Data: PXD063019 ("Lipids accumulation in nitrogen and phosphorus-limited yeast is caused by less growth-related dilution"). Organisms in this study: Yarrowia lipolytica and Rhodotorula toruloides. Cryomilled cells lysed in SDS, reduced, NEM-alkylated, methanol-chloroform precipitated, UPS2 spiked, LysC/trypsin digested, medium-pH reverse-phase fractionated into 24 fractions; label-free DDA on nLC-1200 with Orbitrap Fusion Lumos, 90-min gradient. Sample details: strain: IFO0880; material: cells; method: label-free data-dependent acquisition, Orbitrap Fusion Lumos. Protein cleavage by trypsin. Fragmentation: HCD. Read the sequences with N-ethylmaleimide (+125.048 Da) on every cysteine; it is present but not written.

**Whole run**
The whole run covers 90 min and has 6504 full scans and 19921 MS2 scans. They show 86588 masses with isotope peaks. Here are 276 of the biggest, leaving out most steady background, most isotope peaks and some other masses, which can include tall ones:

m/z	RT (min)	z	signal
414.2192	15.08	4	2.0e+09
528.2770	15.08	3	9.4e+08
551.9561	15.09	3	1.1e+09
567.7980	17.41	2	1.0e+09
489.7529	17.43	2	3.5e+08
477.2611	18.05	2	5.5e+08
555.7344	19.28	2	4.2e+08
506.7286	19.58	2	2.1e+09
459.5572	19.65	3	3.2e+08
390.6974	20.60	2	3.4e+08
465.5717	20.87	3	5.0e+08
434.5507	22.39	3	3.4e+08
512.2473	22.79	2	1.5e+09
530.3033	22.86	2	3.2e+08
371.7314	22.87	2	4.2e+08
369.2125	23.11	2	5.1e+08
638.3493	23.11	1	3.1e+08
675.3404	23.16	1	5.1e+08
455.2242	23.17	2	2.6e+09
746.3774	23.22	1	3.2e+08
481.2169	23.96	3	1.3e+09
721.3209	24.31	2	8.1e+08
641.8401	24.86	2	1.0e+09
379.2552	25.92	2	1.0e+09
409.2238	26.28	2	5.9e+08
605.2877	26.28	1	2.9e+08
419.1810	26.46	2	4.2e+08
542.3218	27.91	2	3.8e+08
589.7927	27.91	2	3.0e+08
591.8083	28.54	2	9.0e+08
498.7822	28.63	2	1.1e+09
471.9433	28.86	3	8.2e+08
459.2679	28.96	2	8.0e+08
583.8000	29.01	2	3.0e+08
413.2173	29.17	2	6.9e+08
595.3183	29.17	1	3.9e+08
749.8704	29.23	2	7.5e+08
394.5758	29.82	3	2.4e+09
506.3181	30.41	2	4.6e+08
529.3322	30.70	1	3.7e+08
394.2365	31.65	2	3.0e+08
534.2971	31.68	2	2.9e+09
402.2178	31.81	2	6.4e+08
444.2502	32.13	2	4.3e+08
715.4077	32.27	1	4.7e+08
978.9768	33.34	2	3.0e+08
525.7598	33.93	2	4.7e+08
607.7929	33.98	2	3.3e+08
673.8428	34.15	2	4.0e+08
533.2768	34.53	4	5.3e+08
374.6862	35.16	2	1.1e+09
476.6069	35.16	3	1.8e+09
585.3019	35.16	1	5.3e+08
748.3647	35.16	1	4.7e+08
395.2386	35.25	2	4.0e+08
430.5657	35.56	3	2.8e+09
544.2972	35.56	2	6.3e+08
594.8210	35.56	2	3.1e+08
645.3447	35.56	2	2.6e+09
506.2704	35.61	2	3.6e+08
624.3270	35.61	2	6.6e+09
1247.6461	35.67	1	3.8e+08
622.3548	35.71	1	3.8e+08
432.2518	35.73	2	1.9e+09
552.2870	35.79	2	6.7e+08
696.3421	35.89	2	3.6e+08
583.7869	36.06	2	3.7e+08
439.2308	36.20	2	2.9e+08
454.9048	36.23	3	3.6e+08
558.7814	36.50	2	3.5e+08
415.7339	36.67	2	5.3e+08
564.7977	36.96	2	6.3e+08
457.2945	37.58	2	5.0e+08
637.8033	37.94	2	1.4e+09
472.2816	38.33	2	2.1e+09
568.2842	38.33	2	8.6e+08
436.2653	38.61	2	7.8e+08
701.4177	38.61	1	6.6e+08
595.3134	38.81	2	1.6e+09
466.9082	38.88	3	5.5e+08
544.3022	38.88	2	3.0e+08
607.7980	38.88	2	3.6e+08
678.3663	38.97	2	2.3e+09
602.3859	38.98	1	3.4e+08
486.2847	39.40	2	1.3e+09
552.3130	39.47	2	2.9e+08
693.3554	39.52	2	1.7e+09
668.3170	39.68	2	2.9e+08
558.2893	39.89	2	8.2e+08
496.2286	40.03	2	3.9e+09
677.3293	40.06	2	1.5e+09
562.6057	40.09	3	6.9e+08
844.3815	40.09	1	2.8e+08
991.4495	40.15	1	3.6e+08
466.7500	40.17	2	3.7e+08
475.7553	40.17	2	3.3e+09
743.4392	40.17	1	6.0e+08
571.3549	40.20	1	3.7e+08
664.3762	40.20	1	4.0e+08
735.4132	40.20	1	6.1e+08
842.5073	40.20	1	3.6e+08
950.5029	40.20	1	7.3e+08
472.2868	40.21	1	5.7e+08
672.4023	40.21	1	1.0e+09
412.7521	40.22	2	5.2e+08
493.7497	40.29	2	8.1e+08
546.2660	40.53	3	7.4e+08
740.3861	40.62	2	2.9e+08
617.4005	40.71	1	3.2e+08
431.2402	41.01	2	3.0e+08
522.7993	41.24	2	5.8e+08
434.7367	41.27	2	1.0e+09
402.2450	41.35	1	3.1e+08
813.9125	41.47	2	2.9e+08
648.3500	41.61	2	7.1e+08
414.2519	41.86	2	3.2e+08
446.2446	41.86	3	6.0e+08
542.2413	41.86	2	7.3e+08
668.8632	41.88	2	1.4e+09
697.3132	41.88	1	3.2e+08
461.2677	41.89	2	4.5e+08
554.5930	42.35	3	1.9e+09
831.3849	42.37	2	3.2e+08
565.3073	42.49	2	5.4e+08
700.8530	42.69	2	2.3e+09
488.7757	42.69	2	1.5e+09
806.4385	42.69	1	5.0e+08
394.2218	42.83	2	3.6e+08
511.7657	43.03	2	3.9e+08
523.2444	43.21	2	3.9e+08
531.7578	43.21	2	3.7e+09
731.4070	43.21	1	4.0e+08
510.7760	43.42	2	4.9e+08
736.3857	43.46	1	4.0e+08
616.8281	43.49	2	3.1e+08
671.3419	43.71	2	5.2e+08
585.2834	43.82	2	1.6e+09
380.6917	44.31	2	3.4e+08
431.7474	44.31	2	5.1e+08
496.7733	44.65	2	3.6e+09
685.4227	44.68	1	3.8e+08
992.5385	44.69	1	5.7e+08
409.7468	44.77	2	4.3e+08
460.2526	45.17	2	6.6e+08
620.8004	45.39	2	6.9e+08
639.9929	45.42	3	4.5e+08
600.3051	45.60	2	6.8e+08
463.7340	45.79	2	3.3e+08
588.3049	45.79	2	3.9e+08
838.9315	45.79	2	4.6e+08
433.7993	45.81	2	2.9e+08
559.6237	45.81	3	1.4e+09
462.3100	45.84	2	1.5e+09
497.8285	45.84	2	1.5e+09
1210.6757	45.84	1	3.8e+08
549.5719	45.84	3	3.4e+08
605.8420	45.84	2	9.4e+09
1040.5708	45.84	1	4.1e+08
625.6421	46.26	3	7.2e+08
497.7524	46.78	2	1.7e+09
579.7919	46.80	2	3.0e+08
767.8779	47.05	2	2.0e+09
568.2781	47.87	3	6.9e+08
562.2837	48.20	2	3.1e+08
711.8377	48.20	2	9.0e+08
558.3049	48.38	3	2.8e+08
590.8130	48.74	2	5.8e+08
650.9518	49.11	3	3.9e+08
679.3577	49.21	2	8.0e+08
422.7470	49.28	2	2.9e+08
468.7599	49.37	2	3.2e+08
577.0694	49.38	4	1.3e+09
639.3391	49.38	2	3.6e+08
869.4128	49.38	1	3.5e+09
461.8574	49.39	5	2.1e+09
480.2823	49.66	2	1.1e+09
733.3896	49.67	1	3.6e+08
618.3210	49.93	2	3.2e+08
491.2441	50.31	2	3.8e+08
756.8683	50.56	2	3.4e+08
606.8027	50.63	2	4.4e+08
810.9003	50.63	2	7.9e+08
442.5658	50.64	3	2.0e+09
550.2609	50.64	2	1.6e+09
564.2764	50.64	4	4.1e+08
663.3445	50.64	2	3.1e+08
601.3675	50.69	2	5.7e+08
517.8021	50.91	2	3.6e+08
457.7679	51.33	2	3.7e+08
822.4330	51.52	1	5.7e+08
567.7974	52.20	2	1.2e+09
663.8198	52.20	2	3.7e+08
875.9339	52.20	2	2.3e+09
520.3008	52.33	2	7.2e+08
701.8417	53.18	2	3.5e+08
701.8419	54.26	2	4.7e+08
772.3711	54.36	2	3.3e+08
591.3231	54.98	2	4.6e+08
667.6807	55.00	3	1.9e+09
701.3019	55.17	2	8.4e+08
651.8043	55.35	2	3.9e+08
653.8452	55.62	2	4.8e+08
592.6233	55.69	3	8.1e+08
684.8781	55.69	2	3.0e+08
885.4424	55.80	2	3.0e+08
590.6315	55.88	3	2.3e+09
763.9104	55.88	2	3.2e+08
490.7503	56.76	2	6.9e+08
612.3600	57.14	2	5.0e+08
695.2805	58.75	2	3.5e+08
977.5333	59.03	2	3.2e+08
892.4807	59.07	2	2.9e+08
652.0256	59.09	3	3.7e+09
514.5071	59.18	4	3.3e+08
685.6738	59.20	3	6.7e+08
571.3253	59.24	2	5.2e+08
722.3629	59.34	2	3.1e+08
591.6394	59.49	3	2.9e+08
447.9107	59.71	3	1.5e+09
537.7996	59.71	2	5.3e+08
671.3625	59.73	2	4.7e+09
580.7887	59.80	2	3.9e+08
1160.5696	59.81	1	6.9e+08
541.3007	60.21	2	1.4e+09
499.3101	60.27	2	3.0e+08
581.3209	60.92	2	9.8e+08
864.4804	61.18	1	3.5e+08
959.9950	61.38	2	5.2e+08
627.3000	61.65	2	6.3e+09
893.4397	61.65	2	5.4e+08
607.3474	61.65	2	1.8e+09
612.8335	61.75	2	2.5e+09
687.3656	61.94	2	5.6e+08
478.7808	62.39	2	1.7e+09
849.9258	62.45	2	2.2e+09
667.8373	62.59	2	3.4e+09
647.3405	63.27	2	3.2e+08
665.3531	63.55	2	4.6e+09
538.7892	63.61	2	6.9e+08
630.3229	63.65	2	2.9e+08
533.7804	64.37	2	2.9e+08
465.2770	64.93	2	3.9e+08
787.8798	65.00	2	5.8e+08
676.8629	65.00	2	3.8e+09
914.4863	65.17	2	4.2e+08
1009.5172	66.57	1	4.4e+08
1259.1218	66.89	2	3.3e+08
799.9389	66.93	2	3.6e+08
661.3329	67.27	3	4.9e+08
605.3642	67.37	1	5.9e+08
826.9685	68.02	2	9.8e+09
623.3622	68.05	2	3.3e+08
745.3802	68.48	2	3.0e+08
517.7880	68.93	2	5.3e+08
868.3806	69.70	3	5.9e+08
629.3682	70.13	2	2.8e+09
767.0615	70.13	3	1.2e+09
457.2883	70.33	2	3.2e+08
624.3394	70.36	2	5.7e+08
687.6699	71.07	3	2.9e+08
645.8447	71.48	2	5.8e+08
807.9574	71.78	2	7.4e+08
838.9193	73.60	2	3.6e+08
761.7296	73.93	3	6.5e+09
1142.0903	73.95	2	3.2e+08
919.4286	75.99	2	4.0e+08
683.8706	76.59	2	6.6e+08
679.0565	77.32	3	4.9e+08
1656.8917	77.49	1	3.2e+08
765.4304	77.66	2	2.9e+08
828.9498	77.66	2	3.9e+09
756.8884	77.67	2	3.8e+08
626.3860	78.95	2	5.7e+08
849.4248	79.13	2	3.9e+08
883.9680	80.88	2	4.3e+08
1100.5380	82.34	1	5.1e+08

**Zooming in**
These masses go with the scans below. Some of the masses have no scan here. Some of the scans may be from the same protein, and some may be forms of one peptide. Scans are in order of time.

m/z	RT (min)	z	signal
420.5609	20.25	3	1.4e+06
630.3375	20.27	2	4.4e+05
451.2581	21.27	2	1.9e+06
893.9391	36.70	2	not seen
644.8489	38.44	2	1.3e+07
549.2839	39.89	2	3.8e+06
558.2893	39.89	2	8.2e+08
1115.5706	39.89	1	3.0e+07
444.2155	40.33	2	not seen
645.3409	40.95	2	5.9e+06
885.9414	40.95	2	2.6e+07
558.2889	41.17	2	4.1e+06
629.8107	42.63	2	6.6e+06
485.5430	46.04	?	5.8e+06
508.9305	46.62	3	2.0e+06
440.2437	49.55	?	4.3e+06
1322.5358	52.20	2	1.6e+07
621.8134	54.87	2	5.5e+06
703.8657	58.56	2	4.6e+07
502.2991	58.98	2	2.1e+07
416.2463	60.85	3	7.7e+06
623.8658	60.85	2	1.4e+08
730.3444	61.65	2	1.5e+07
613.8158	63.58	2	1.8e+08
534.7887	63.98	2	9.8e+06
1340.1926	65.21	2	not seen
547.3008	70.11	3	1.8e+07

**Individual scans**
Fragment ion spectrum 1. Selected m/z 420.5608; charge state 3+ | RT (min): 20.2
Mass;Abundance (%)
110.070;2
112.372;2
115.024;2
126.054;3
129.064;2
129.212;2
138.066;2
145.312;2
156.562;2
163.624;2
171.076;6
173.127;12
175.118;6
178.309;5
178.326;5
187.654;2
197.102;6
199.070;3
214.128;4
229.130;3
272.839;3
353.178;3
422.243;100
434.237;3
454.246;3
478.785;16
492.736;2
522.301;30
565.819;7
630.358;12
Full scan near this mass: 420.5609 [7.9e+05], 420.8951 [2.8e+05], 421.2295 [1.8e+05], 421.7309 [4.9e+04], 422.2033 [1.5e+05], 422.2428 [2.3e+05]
Candidate: ESSIGRPVSTAR
Posterior probability: 99%
Source protein: ATP-dependent RNA helicase (FGENESH: predicted gene_10.327, A0A0K3CIY5)
Fragment ions: 175.118 [y1], 199.070 [b2-H2O], 214.128 [int. GR], 229.130 [y2-NH3], 422.243 [y8 2+], 434.237 [y4], 478.785 [y9 2+], 522.301 [y10 2+], 565.819 [y11 2+], 630.358 [y6]

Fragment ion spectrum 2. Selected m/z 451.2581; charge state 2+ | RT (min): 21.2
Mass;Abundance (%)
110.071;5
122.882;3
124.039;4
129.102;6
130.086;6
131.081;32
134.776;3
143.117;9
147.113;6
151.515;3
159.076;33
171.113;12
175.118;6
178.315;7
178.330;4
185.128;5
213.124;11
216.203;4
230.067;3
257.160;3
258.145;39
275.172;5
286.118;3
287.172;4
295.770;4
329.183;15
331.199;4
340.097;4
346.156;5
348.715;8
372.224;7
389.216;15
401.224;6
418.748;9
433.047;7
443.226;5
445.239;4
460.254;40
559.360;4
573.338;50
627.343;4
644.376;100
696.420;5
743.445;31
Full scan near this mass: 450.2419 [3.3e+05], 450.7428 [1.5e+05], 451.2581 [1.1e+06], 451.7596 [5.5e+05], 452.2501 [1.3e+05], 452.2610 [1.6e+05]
Candidate: EKAIAQNK
Posterior probability: 70%
Not ruled out: something else (confidence 30%)
Source protein: Clathrin light chain (RHTO0S_02e11430g, A0A061AHW3), if the peptide is right
Fragment ions: 129.102 [y1-H2O], 130.086 [y1-NH3], 147.113 [y1], 185.128 [int. AI], 213.124 [b4-NH3 2+], 258.145 [b2], 287.172 [y5 2+], 329.183 [b3], 389.216 [y3], 443.226 [y4-NH3], 460.254 [y4], 573.338 [y5], 627.343 [y6-NH3], 644.376 [y6]

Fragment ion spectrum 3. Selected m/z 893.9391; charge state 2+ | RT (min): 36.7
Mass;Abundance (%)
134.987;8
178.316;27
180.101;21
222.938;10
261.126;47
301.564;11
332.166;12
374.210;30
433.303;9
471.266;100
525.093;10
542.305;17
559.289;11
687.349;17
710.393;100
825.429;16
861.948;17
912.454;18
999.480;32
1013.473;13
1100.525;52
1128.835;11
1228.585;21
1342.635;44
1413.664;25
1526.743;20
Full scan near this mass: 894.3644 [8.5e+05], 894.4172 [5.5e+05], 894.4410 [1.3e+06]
Candidate: IM[+15.9949]LANQTSSDPAAPAQR
Posterior probability: 99%
Source protein: S-adenosylmethionine transporter (FGENESH: predicted gene_2.113, A0A0K3C895)
Fragment ions: 261.126 [b2], 332.166 [int. M[+15.9949]LA], 374.210 [b3], 471.266 [y4], 542.305 [y5], 559.289 [b5], 687.349 [b6], 710.393 [y7], 825.429 [y8], 912.454 [y9], 999.480 [y10], 1100.525 [y11], 1228.585 [y12], 1342.635 [y13], 1413.664 [b14], 1526.743 [y15]

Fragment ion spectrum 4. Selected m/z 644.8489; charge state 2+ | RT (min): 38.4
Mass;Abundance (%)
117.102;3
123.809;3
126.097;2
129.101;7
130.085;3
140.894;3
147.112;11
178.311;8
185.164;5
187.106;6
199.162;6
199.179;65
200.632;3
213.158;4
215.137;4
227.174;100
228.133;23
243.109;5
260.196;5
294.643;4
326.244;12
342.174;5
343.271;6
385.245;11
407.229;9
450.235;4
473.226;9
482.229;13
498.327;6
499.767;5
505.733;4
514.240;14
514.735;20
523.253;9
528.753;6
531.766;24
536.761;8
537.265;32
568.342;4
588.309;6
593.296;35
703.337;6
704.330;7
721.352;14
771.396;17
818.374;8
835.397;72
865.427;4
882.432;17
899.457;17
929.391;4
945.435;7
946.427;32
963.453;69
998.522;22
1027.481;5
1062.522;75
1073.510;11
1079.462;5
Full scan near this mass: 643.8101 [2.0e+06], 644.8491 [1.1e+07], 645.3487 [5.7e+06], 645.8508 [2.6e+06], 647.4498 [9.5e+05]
Candidate: LLVQNQGEM[+15.9949]LK
Posterior probability: 99%
Source protein: ADP/ATP translocase (Rt10032_c19g6129, A0A511KP11)
Fragment ions: 129.101 [y1-H2O], 130.085 [y1-NH3], 147.112 [y1], 185.164 [int. LV-CO], 199.179 [a2], 213.158 [int. LV], 227.174 [b2], 228.133 [int. VQ], 243.109 [int. QN], 260.196 [y2], 326.244 [b3], 342.174 [int. VQN], 407.229 [y3], 473.226 [y8-H2O 2+], 482.229 [y8 2+], 499.767 [y9-CH4SO 2+], 523.253 [y9-NH3 2+], 531.766 [y9 2+], 568.342 [b5], 588.309 [y10 2+], 593.296 [y5], 703.337 [y6-H2O], 704.330 [y6-NH3], 721.352 [y6], 771.396 [y7-CH4SO], 818.374 [y7-NH3], 835.397 [y7], 865.427 [b8-NH3], 899.457 [y8-CH4SO], 945.435 [y8-H2O], 946.427 [y8-NH3], 963.453 [y8], 998.522 [y9-CH4SO], 1062.522 [y9]

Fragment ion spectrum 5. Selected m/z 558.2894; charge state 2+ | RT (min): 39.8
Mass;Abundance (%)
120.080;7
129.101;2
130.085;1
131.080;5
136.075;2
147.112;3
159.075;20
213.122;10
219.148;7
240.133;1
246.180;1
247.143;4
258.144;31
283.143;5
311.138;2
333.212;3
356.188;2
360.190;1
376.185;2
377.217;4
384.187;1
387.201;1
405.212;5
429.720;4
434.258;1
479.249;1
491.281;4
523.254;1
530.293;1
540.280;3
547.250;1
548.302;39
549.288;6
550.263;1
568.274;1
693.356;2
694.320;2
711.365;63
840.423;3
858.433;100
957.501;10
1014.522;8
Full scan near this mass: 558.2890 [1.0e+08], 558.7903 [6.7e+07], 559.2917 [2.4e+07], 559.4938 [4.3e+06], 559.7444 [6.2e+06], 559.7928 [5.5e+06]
Candidate: TGVFYGGTSVK
Posterior probability: 99%
Source protein: ATP-dependent RNA helicase SUB2 (RHTO0S_05e02608g, A0A061B046)
Fragment ions: 120.080 [imm(F)], 129.101 [y1-H2O], 130.085 [y1-NH3], 131.080 [a2], 136.075 [imm(Y)], 147.112 [y1], 159.075 [b2], 219.148 [int. VF-CO], 240.133 [b3-H2O], 246.180 [y2], 247.143 [int. VF], 258.144 [b3], 283.143 [int. FY-CO], 311.138 [int. FY], 333.212 [y3], 356.188 [y7 2+], 377.217 [a4], 387.201 [b4-H2O], 405.212 [b4], 429.720 [y8 2+], 434.258 [y4], 479.249 [y9 2+], 491.281 [y5], 530.293 [y6-H2O], 540.280 [a5], 548.302 [y6], 549.288 [precursor-H2O 2+], 550.263 [b5-H2O], 568.274 [b5], 693.356 [y7-H2O], 711.365 [y7], 840.423 [y8-H2O], 858.433 [y8], 957.501 [y9], 1014.522 [y10]

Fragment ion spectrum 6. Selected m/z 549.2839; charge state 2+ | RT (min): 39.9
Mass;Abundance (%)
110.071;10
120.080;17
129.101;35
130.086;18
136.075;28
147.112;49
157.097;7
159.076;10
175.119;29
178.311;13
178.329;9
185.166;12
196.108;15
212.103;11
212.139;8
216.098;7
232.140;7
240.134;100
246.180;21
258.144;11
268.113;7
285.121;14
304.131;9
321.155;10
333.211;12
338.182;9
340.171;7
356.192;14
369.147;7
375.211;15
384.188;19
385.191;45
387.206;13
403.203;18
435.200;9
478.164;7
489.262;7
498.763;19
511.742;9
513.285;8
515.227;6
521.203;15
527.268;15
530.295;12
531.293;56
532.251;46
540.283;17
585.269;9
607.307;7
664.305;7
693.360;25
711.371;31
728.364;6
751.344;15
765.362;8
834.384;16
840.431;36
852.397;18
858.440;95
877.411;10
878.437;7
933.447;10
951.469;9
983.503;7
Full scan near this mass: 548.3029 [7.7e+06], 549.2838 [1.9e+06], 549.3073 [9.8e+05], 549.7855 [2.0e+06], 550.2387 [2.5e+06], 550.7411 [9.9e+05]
Relative to scan 5, the neutral mass is about 18.01 Da lighter. Recurring here: scan 5's b2, b3, y1, y2 and y3. Moved by the same mass: scan 5's y6 to 530.295, y7 to 693.360, y8 to 840.431.
Candidate: TGVFYGGT[-18.0106]SVK
Posterior probability: 70%
Not ruled out: TGVFYGGTS[-18.0106]VK (confidence 10%); T[-18.0106]GVFYGGTSVK (confidence 5%); something else (confidence 15%)
Source protein: ATP-dependent RNA helicase SUB2 (RHTO0S_05e02608g, A0A061B046)
Fragment ions, assuming the first: 120.080 [imm(F)], 129.101 [y1-H2O], 130.086 [y1-NH3], 136.075 [imm(Y)], 147.112 [y1], 157.097 [int. GV], 159.076 [b2], 240.134 [b3-H2O], 246.180 [y2], 258.144 [b3], 285.121 [int. GGT[-18.0106]S], 333.211 [y3], 338.182 [y7-H2O 2+], 387.206 [b4-H2O], 498.763 [y10 2+], 530.295 [y6], 540.283 [precursor-H2O 2+], 664.305 [b7-H2O], 693.360 [y7], 765.362 [b8], 834.384 [b9-H2O], 840.431 [y8], 852.397 [b9], 933.447 [b10-H2O], 951.469 [b10]

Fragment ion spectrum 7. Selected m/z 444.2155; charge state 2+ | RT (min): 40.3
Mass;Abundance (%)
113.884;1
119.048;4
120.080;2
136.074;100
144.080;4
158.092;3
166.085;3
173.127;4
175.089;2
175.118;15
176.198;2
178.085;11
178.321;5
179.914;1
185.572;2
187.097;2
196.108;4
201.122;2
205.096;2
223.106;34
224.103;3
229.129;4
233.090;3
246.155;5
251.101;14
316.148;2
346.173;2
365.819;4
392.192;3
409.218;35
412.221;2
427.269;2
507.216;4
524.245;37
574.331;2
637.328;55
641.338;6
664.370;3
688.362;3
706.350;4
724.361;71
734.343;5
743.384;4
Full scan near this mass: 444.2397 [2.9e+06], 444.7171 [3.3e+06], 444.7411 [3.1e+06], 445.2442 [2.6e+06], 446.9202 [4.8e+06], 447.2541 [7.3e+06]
Candidate: YSLDYAR
Posterior probability: 99%
Source protein: ADP/ATP translocase (Rt10032_c19g6129, A0A511KP11)
Fragment ions: 136.074 [imm(Y)], 158.092 [y1-NH3], 173.127 [int. SL-CO], 175.118 [y1], 201.122 [int. SL], 223.106 [a2], 229.129 [y2-NH3], 233.090 [b2-H2O], 246.155 [y2], 251.101 [b2], 316.148 [int. SLD], 346.173 [b3-H2O], 392.192 [y3-NH3], 409.218 [y3], 507.216 [y4-NH3], 524.245 [y4], 637.328 [y5], 706.350 [y6-H2O], 724.361 [y6]

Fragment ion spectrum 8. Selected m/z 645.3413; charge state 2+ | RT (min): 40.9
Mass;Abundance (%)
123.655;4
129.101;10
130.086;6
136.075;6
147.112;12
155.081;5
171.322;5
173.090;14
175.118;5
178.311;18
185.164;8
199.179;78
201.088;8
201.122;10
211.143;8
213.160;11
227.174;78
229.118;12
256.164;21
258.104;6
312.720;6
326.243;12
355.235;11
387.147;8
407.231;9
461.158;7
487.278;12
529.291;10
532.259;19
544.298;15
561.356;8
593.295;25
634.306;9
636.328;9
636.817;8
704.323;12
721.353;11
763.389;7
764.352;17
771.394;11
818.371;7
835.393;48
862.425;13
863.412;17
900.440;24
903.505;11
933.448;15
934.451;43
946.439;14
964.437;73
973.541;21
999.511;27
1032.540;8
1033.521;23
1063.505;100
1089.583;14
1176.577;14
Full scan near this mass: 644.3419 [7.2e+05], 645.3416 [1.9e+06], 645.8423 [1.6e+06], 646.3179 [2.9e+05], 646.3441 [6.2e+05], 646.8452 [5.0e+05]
Against scan 4, the neutral mass is about 0.98 Da heavier. Recurring here: that scan's b2, b3, y1, y3, y5, y6 and y7. Moved by the same mass, divided by the ion's charge: that scan's y8 to 964.437, y9 to 1063.505, y9 2+ to 532.259.
Candidate: LLVQ[+0.9840]NQGEM[+15.9949]LK
Posterior probability: 99%
Source protein: ADP/ATP translocase (Rt10032_c19g6129, A0A511KP11)
Fragment ions: 129.101 [y1-H2O], 130.086 [y1-NH3], 147.112 [y1], 185.164 [int. LV-CO], 199.179 [a2], 201.122 [int. VQ[+0.9840]-CO], 213.160 [int. LV], 227.174 [b2], 229.118 [int. VQ[+0.9840]], 326.243 [b3], 407.231 [y3], 532.259 [y9 2+], 593.295 [y5], 636.328 [precursor-H2O 2+], 704.323 [y6-NH3], 721.353 [y6], 771.394 [y7-CH4SO], 818.371 [y7-NH3], 835.393 [y7], 900.440 [y8-CH4SO], 964.437 [y8], 999.511 [y9-CH4SO], 1063.505 [y9], 1176.577 [y10]

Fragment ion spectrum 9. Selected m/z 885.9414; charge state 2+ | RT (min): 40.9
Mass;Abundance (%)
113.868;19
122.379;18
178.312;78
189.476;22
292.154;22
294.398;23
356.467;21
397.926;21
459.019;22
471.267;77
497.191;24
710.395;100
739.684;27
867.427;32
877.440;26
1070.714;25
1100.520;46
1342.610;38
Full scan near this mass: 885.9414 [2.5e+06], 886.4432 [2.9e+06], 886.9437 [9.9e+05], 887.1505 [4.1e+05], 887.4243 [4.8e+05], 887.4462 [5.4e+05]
Compared with scan 3, the neutral mass is about 16.00 Da lighter. Recurring here: that scan's y4, y7, y11 and y13.
Candidate: IMLANQTSSDPAAPAQR
Posterior probability: 90%
Source protein: S-adenosylmethionine transporter (FGENESH: predicted gene_2.113, A0A0K3C895)
Fragment ions: 471.267 [y4], 710.395 [y7], 877.440 [precursor-NH3 2+], 1100.520 [y11], 1342.610 [y13]

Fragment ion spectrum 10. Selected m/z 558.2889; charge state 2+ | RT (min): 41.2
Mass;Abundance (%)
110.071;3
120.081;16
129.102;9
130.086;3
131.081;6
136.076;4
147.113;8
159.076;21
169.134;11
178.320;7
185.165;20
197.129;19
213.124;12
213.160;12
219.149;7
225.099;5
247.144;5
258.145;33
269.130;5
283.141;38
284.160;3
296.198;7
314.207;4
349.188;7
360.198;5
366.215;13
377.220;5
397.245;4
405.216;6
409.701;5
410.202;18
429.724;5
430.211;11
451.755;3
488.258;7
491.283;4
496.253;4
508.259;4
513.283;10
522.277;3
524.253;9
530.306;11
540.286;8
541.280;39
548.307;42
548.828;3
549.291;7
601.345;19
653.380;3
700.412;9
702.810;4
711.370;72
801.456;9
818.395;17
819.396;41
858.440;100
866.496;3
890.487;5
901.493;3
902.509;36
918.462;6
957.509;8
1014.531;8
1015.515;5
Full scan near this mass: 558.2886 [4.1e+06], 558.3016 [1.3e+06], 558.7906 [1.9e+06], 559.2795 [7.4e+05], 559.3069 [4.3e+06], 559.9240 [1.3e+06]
Same precursor as scan 5. Shared peaks include that scan's y1, y5, y6, y7, y8, y8 2+, y9 and y10.
Candidate: TGVFYGGTSVK
Posterior probability: 99%
Source protein: ATP-dependent RNA helicase SUB2 (RHTO0S_05e02608g, A0A061B046)
Fragment ions: 120.081 [imm(F)], 129.102 [y1-H2O], 130.086 [y1-NH3], 131.081 [a2], 136.076 [imm(Y)], 147.113 [y1], 159.076 [b2], 219.149 [int. VF-CO], 247.144 [int. VF], 258.145 [b3], 377.220 [a4], 405.216 [b4], 429.724 [y8 2+], 491.283 [y5], 548.307 [y6], 549.291 [precursor-H2O 2+], 711.370 [y7], 858.440 [y8], 957.509 [y9], 1014.531 [y10]
Probably co-isolated: IVTTVLQQGR [z=2] - 213.160 [b2], 314.207 [b3], 360.198 [y3], 488.258 [y4], 601.345 [y5], 700.412 [y6], 801.456 [y7], 902.509 [y8]

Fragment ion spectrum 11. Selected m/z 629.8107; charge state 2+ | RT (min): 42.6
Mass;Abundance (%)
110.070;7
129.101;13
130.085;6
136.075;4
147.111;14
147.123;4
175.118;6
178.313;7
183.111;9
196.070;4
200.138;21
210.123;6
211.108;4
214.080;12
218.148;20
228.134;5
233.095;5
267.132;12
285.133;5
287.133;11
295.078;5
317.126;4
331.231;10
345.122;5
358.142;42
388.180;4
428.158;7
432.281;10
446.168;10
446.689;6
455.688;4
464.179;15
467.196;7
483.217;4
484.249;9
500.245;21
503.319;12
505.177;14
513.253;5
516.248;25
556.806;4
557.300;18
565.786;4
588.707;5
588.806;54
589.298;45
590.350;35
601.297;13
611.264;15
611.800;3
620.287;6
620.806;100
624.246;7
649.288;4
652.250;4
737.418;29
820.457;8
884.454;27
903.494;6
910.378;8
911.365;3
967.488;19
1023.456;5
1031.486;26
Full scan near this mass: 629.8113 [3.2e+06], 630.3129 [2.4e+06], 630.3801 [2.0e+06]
Candidate: QVM[+15.9949]M[+15.9949]FSATLAK
Posterior probability: 99%
Source protein: ATP-dependent RNA helicase SUB2 (RHTO0S_05e02608g, A0A061B046)
Fragment ions: 129.101 [y1-H2O], 130.085 [y1-NH3], 147.111 [y1], 200.138 [a2], 210.123 [b2-H2O], 211.108 [b2-NH3], 218.148 [y2], 228.134 [b2], 295.078 [int. M[+15.9949]M[+15.9949]], 331.231 [y3], 358.142 [b3-NH3], 432.281 [y4], 484.249 [y9-CH4SO 2+], 503.319 [y5], 505.177 [b4-NH3], 516.248 [y9 2+], 565.786 [y10 2+], 590.350 [y6], 620.806 [precursor-H2O 2+], 652.250 [b5-NH3], 737.418 [y7], 820.457 [y8-CH4SO], 884.454 [y8], 910.378 [b8-H2O], 911.365 [b8-NH3], 967.488 [y9-CH4SO], 1023.456 [b9-H2O], 1031.486 [y9]

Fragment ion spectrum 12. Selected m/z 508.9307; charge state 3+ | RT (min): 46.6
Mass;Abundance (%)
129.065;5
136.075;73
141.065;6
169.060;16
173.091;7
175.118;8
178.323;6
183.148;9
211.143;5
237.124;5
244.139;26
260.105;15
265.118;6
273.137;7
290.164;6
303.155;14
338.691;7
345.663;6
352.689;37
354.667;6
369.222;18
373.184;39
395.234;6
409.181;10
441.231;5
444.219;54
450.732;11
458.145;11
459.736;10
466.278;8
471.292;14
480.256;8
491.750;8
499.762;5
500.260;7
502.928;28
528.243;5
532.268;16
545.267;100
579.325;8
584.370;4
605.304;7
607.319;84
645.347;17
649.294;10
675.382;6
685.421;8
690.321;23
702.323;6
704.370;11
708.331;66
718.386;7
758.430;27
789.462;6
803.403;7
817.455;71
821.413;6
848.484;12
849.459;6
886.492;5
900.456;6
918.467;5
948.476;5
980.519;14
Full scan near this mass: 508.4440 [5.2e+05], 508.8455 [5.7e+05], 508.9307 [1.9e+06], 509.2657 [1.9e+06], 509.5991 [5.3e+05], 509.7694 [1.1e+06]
Candidate: no confident match

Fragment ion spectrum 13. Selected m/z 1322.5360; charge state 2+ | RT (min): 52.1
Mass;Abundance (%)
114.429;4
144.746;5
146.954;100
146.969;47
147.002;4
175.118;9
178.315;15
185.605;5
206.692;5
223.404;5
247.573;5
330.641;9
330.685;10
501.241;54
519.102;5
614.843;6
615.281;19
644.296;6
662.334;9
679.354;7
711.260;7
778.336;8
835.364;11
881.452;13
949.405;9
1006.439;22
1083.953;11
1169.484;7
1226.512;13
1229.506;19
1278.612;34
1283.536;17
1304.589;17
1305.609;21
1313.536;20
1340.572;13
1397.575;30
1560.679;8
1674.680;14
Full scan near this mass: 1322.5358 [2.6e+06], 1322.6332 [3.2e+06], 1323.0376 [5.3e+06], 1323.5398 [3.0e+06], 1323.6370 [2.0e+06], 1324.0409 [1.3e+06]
Candidate: GEGSFGGGFSSGGYGGGGYGGGGYNPNDR
Posterior probability: 99%
Source protein: ATP-dependent RNA helicase (FGENESH: predicted gene_10.327, A0A0K3CIY5)
Fragment ions: 175.118 [y1], 501.241 [y4], 615.281 [y5], 778.336 [y6], 835.364 [y7], 949.405 [y9], 1006.439 [y10], 1083.953 [y24 2+], 1169.484 [y11], 1226.512 [y12], 1229.506 [y27 2+], 1283.536 [y13], 1313.536 [precursor-H2O 2+], 1340.572 [y14], 1397.575 [y15], 1674.680 [y18]

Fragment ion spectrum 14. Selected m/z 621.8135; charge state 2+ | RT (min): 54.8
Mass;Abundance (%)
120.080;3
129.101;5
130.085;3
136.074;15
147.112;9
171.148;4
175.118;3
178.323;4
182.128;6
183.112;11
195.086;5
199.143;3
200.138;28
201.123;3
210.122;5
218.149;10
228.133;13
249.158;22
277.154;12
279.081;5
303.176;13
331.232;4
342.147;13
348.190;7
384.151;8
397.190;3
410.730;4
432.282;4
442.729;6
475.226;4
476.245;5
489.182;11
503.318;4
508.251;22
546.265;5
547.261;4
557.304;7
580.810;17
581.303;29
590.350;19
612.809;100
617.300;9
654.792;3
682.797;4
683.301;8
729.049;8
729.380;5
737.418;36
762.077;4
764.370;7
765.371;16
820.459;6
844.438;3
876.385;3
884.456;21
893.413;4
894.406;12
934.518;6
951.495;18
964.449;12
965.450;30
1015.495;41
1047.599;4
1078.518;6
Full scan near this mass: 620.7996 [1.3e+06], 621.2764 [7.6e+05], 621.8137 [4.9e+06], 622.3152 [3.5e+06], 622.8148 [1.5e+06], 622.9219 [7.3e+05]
Relative to scan 11, this peptide measures about 15.99 Da lighter. Shared peaks include scan 11's y1, y2, y3, y4, y5, y6, y7 and y8. Shifted by that mass, divided by the ion's charge: that scan's y9 to 1015.495, y9 2+ to 508.251.
Candidate: QVMM[+15.9949]FSATLAK
Posterior probability: 99%
Source protein: ATP-dependent RNA helicase SUB2 (RHTO0S_05e02608g, A0A061B046)
Fragment ions: 120.080 [imm(F)], 129.101 [y1-H2O], 130.085 [y1-NH3], 147.112 [y1], 200.138 [a2], 201.123 [y2-NH3], 210.122 [b2-H2O], 218.149 [y2], 228.133 [b2], 279.081 [int. MM[+15.9949]], 331.232 [y3], 342.147 [b3-NH3], 410.730 [y8-CH4SO 2+], 432.282 [y4], 442.729 [y8 2+], 489.182 [b4-NH3], 503.318 [y5], 508.251 [y9 2+], 590.350 [y6], 612.809 [precursor-H2O 2+], 737.418 [y7], 820.459 [y8-CH4SO], 884.456 [y8], 951.495 [y9-CH4SO], 1015.495 [y9], 1078.518 [b10-H2O]
Probably co-isolated: YLAEFAAGDQR [z=2] - 175.118 [y1], 277.154 [b2], 303.176 [y2], 348.190 [b3], 475.226 [y4], 546.265 [y5], 617.300 [y6], 764.370 [y7], 893.413 [y8], 964.449 [y9]

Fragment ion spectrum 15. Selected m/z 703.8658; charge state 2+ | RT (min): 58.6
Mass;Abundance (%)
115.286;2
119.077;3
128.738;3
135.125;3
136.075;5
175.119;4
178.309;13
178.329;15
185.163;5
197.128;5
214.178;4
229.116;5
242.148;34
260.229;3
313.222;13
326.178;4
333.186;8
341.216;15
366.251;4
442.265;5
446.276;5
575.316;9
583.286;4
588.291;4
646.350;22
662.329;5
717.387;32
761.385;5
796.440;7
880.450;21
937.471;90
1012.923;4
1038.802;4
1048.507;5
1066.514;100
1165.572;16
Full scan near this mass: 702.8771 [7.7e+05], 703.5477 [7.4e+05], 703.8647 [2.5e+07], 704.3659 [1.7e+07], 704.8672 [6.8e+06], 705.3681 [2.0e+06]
Candidate: unknown

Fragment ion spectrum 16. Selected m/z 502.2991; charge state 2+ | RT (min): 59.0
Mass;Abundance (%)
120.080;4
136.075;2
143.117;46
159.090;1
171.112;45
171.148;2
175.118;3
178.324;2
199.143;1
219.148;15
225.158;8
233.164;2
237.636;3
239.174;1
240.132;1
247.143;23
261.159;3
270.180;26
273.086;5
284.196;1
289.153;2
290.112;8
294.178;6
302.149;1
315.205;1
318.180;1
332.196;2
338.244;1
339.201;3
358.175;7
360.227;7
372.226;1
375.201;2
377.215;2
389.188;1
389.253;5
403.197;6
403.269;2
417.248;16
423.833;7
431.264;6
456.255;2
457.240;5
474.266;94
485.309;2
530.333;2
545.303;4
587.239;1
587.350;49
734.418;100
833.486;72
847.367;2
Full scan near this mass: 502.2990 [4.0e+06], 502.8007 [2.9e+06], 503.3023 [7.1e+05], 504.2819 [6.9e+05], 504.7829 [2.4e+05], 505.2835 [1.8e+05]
Candidate: AVVFLPTTR
Posterior probability: 99%
Source protein: ATP-dependent RNA helicase (FGENESH: predicted gene_10.327, A0A0K3CIY5)
Fragment ions: 120.080 [imm(F)], 143.117 [a2], 171.112 [b2], 171.148 [int. VV-CO], 175.118 [y1], 199.143 [int. VV], 219.148 [int. VF-CO], 233.164 [int. FL-CO], 237.636 [y4 2+], 247.143 [int. VF], 261.159 [int. FL], 270.180 [b3], 294.178 [y5 2+], 360.227 [int. VFL], 377.215 [y3], 389.253 [a4], 417.248 [b4], 456.255 [y4-H2O], 457.240 [y4-NH3], 474.266 [y4], 530.333 [b5], 587.350 [y5], 734.418 [y6], 833.486 [y7]

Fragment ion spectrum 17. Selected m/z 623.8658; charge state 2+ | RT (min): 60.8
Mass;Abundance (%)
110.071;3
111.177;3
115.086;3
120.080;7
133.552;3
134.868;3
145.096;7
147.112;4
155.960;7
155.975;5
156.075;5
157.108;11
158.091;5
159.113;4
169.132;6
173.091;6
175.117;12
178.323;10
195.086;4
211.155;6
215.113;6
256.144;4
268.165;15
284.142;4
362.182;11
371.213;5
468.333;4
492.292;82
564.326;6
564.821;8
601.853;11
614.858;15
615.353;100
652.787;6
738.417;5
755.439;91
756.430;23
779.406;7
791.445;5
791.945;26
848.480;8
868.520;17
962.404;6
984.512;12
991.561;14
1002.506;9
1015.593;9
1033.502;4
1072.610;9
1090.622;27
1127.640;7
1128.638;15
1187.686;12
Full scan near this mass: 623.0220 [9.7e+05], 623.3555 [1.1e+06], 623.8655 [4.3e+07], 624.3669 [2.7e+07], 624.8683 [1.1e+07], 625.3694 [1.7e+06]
Candidate: RVLVATDIFGR
Posterior probability: 99%
Source protein: ATP-dependent RNA helicase SUB2 (RHTO0S_05e02608g, A0A061B046)
Fragment ions: 120.080 [imm(F)], 145.096 [int. AT-CO], 157.108 [y1-H2O], 158.091 [y1-NH3], 173.091 [int. AT], 175.117 [y1], 215.113 [y2-NH3], 362.182 [y3-NH3], 468.333 [b4], 492.292 [y4], 614.858 [precursor-H2O 2+], 615.353 [precursor-NH3 2+], 738.417 [b7-NH3], 755.439 [b7], 779.406 [y7], 868.520 [b8], 991.561 [y9], 1015.593 [b9], 1072.610 [b10], 1090.622 [y10]

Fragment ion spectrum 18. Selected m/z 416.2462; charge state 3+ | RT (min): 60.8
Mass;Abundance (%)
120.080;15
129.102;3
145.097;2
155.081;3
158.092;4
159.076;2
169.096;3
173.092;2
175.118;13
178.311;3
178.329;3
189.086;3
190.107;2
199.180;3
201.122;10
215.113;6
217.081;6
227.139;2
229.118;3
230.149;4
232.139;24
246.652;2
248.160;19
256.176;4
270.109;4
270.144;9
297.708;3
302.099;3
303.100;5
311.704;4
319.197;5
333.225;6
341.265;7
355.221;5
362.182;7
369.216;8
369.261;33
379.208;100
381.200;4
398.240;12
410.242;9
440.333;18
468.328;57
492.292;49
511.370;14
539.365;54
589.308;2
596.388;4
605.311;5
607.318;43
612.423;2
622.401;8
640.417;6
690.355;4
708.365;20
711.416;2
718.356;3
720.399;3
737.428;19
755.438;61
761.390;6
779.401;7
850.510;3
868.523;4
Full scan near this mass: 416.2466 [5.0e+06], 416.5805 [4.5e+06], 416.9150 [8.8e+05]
Same neutral mass as scan 17, at another charge and at about the same time. The peaks in common include scan 17's b4, b7, b8, y1, y4 and y7.
Candidate: RVLVATDIFGR
Posterior probability: 99%
Source protein: ATP-dependent RNA helicase SUB2 (RHTO0S_05e02608g, A0A061B046)
Fragment ions: 120.080 [b2-NH3 2+], 145.097 [int. AT-CO], 155.081 [int. AT-H2O], 158.092 [y1-NH3], 173.092 [int. AT], 175.118 [y1], 189.086 [int. TD-CO], 190.107 [y3 2+], 201.122 [int. DI-CO], 215.113 [y2-NH3], 217.081 [int. TD], 229.118 [int. DI], 232.139 [y2], 246.652 [y4 2+], 256.176 [b2], 311.704 [b6-H2O 2+], 341.265 [a3], 362.182 [y3-NH3], 369.216 [b7-H2O 2+], 369.261 [b3], 379.208 [y3], 381.200 [y7-H2O 2+], 410.242 [precursor-H2O 3+], 440.333 [a4], 468.328 [b4], 492.292 [y4], 511.370 [a5], 539.365 [b5], 589.308 [y5-H2O], 607.318 [y5], 622.401 [b6-H2O], 640.417 [b6], 690.355 [y6-H2O], 708.365 [y6], 737.428 [b7-H2O], 755.438 [b7], 761.390 [y7-H2O], 779.401 [y7], 850.510 [b8-H2O], 868.523 [b8]

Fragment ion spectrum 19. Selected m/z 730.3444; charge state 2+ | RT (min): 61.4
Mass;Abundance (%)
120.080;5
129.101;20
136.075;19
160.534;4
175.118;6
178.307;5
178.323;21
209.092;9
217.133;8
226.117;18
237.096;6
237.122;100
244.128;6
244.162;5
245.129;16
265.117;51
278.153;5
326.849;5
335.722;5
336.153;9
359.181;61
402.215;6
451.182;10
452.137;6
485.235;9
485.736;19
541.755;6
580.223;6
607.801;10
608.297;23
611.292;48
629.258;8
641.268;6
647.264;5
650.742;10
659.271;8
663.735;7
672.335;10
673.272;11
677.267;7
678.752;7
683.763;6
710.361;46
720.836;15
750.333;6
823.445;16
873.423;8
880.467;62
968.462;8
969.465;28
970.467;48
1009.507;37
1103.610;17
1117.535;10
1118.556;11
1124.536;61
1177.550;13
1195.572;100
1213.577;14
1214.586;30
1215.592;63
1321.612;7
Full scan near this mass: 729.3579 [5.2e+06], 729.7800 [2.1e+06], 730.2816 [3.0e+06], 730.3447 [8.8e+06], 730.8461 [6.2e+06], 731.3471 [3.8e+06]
Candidate: TYADEGLVSFW[+15.9949]R
Posterior probability: 70%
Not ruled out: something else (confidence 30%)
Source protein: ADP/ATP translocase (Rt10032_c19g6129, A0A511KP11), if the peptide is right
Fragment ions: 120.080 [imm(F)], 136.075 [imm(Y)], 175.118 [y1], 237.122 [a2], 265.117 [b2], 336.153 [b3], 359.181 [y2-H2O], 451.182 [b4], 580.223 [b5], 611.292 [y4], 710.361 [y5], 750.333 [b7], 823.445 [y6], 880.467 [y7], 1009.507 [y8], 1124.536 [y9], 1195.572 [y10]

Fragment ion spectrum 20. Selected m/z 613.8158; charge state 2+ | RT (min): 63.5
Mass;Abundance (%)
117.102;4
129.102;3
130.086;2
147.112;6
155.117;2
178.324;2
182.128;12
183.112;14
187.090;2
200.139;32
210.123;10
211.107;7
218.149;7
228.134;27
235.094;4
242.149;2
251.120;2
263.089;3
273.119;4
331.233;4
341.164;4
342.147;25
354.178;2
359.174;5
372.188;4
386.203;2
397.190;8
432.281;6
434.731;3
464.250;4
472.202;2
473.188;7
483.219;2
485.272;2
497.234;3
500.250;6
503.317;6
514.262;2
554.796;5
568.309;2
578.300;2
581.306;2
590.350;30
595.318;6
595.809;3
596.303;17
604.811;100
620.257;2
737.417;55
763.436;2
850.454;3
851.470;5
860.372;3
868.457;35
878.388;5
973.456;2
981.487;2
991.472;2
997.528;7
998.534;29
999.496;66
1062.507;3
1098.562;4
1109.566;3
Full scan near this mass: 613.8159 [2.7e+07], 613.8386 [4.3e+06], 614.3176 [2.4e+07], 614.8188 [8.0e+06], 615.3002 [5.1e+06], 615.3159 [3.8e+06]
Compared with scan 14, the neutral mass is about 16.00 Da lighter. The peaks in common include that scan's b2, y1, y2, y3, y4, y5, y6 and y7. Moved by the same mass, divided by the ion's charge: that scan's y8 to 868.457, y8 2+ to 434.731, y9 to 999.496, y9 2+ to 500.250.
Candidate: QVMMFSATLAK
Posterior probability: 99%
Source protein: ATP-dependent RNA helicase SUB2 (RHTO0S_05e02608g, A0A061B046)
Fragment ions: 129.102 [y1-H2O], 130.086 [y1-NH3], 147.112 [y1], 200.139 [a2], 210.123 [b2-H2O], 211.107 [b2-NH3], 218.149 [y2], 228.134 [b2], 235.094 [int. MM-CO], 263.089 [int. MM], 331.233 [y3], 341.164 [b3-H2O], 342.147 [b3-NH3], 359.174 [b3], 432.281 [y4], 434.731 [y8 2+], 472.202 [b4-H2O], 473.188 [b4-NH3], 500.250 [y9 2+], 503.317 [y5], 590.350 [y6], 604.811 [precursor-H2O 2+], 620.257 [b5-NH3], 737.417 [y7], 850.454 [y8-H2O], 868.457 [y8], 878.388 [b8-H2O], 981.487 [y9-H2O], 991.472 [b9-H2O], 999.496 [y9], 1062.507 [b10-H2O], 1098.562 [y10]

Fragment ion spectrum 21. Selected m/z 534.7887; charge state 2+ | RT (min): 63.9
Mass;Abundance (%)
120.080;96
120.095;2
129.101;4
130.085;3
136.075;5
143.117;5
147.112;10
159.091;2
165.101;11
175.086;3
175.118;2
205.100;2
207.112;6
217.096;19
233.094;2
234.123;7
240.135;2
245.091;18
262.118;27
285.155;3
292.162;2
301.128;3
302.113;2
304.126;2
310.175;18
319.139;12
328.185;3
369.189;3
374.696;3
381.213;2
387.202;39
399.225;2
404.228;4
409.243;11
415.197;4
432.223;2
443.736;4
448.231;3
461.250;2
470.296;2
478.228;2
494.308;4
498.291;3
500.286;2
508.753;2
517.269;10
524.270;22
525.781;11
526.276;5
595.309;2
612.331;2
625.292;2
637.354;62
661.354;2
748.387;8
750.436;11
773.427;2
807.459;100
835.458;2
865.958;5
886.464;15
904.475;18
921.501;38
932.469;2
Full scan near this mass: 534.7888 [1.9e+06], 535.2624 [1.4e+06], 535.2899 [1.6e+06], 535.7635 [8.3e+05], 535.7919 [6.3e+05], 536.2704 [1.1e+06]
Candidate: FNGLLDVYK
Posterior probability: 99%
Source protein: ADP/ATP translocase (Rt10032_c19g6129, A0A511KP11)
Fragment ions: 120.080 [imm(F)], 129.101 [y1-H2O], 130.085 [y1-NH3], 136.075 [imm(Y)], 147.112 [y1], 234.123 [a2], 245.091 [b2-NH3], 262.118 [b2], 285.155 [int. NGL], 292.162 [y2-H2O], 301.128 [b3-H2O], 302.113 [b3-NH3], 310.175 [y2], 319.139 [b3], 328.185 [int. LDV], 399.225 [int. GLLD], 404.228 [a4], 409.243 [y3], 415.197 [b4-NH3], 432.223 [b4], 461.250 [y8 2+], 524.270 [y4], 525.781 [precursor-H2O 2+], 526.276 [precursor-NH3 2+], 637.354 [y5], 750.436 [y6], 807.459 [y7], 904.475 [y8-NH3], 921.501 [y8]

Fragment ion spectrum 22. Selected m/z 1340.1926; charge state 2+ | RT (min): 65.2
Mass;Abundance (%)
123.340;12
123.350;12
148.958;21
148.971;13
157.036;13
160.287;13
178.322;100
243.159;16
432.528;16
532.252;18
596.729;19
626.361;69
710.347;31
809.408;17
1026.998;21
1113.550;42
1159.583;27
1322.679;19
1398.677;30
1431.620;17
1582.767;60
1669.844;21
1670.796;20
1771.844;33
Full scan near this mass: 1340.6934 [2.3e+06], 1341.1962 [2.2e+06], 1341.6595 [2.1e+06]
Candidate: ILLSNSPLATSPSPSTPSDSTPPVSAR
Posterior probability: 60%
Not ruled out: something else (confidence 40%)
Source protein: Uncharacterized protein (FGENESH: predicted gene_14.123, A0A0K3CPU1), if the peptide is right
Fragment ions: 626.361 [y6], 1113.550 [y11], 1398.677 [y14], 1582.767 [y16]

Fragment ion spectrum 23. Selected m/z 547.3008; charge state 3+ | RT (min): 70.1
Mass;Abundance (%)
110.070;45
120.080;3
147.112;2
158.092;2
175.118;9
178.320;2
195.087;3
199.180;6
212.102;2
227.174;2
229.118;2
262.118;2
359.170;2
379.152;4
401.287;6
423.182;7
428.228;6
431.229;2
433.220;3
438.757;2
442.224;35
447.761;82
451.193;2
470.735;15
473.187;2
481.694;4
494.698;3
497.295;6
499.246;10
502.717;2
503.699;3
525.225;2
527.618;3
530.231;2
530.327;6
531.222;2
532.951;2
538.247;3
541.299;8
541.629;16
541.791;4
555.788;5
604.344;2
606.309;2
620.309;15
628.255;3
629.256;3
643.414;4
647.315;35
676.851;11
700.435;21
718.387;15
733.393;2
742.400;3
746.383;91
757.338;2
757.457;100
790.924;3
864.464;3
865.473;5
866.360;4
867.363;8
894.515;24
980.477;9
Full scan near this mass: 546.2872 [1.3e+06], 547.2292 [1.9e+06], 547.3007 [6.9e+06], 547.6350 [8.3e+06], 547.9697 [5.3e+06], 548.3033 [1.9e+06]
Candidate: RFEDVVHGGLELLR
Posterior probability: 99%
Source protein: Uncharacterized protein (FGENESH: predicted gene_14.123, A0A0K3CPU1)
Fragment ions: 110.070 [imm(H)], 120.080 [imm(F)], 158.092 [y1-NH3], 175.118 [y1], 195.087 [int. HG], 199.180 [int. LL-CO], 227.174 [int. LL], 401.287 [y3], 433.220 [b3], 438.757 [y8-H2O 2+], 442.224 [b7 2+], 447.761 [y8 2+], 470.735 [b8 2+], 497.295 [y9 2+], 499.246 [b9 2+], 530.231 [b4-H2O], 530.327 [y4], 531.222 [b4-NH3], 541.299 [precursor-H2O 3+], 541.629 [precursor-NH3 3+], 555.788 [b10 2+], 604.344 [y11 2+], 620.309 [b11 2+], 643.414 [y5], 647.315 [b5], 676.851 [b12 2+], 700.435 [y6], 718.387 [a6], 733.393 [b13 2+], 742.400 [y13 2+], 746.383 [b6], 757.457 [y7], 894.515 [y8]

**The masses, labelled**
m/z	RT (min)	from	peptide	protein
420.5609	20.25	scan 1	ESSIGRPVSTAR	ATP-dependent RNA helicase (A0A0K3CIY5)
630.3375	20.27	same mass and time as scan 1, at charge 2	ESSIGRPVSTAR	ATP-dependent RNA helicase (A0A0K3CIY5)
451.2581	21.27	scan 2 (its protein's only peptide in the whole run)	EKAIAQNK (uncertain)	Clathrin light chain (A0A061AHW3), if the peptide is right (rests on one peptide)
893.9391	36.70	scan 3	IM[+15.9949]LANQTSSDPAAPAQR	S-adenosylmethionine transporter (A0A0K3C895)
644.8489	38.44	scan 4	LLVQNQGEM[+15.9949]LK	ADP/ATP translocase (A0A511KP11)
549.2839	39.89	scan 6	TGVFYGGT[-18.0106]SVK (site uncertain)	ATP-dependent RNA helicase SUB2 (A0A061B046)
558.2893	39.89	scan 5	TGVFYGGTSVK	ATP-dependent RNA helicase SUB2 (A0A061B046)
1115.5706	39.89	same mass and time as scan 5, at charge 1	TGVFYGGTSVK	ATP-dependent RNA helicase SUB2 (A0A061B046)
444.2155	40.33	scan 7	YSLDYAR	ADP/ATP translocase (A0A511KP11)
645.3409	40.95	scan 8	LLVQ[+0.9840]NQGEM[+15.9949]LK	ADP/ATP translocase (A0A511KP11)
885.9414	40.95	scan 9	IMLANQTSSDPAAPAQR	S-adenosylmethionine transporter (A0A0K3C895)
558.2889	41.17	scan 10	TGVFYGGTSVK	ATP-dependent RNA helicase SUB2 (A0A061B046)
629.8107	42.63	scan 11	QVM[+15.9949]M[+15.9949]FSATLAK	ATP-dependent RNA helicase SUB2 (A0A061B046)
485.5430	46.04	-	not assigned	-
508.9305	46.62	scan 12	not assigned	-
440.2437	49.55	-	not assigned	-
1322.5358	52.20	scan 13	GEGSFGGGFSSGGYGGGGYGGGGYNPNDR	ATP-dependent RNA helicase (A0A0K3CIY5)
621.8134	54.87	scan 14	QVMM[+15.9949]FSATLAK	ATP-dependent RNA helicase SUB2 (A0A061B046)
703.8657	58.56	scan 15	not assigned	-
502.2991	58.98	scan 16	AVVFLPTTR	ATP-dependent RNA helicase (A0A0K3CIY5)
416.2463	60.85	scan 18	RVLVATDIFGR	ATP-dependent RNA helicase SUB2 (A0A061B046)
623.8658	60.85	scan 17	RVLVATDIFGR	ATP-dependent RNA helicase SUB2 (A0A061B046)
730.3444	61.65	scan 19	TYADEGLVSFW[+15.9949]R (uncertain)	ADP/ATP translocase (A0A511KP11), if the peptide is right
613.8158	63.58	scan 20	QVMMFSATLAK	ATP-dependent RNA helicase SUB2 (A0A061B046)
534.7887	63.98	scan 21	FNGLLDVYK	ADP/ATP translocase (A0A511KP11)
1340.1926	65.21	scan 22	ILLSNSPLATSPSPSTPSDSTPPVSAR (uncertain)	Uncharacterized protein (A0A0K3CPU1), if the peptide is right
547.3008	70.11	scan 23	RFEDVVHGGLELLR	Uncharacterized protein (A0A0K3CPU1)

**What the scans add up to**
- Scans 1, 13 and 16: 3 peptides of ATP-dependent RNA helicase (FGENESH: predicted gene_10.327, A0A0K3CIY5). These scans cover residues 270-281, 398-406 and 691-719 of its 756 residues.
- Scans 4, 7, 8 and 21: 3 peptides of ADP/ATP translocase (Rt10032_c19g6129, A0A511KP11). These scans cover residues 37-47, 135-141 and 160-168 of its 312 residues. Scan 19 may belong here too.
- Scans 5, 6, 10, 11, 14, 17, 18 and 20: 3 peptides of ATP-dependent RNA helicase SUB2 (RHTO0S_05e02608g, A0A061B046). These scans cover residues 158-168, 238-248 and 354-364 of its 441 residues.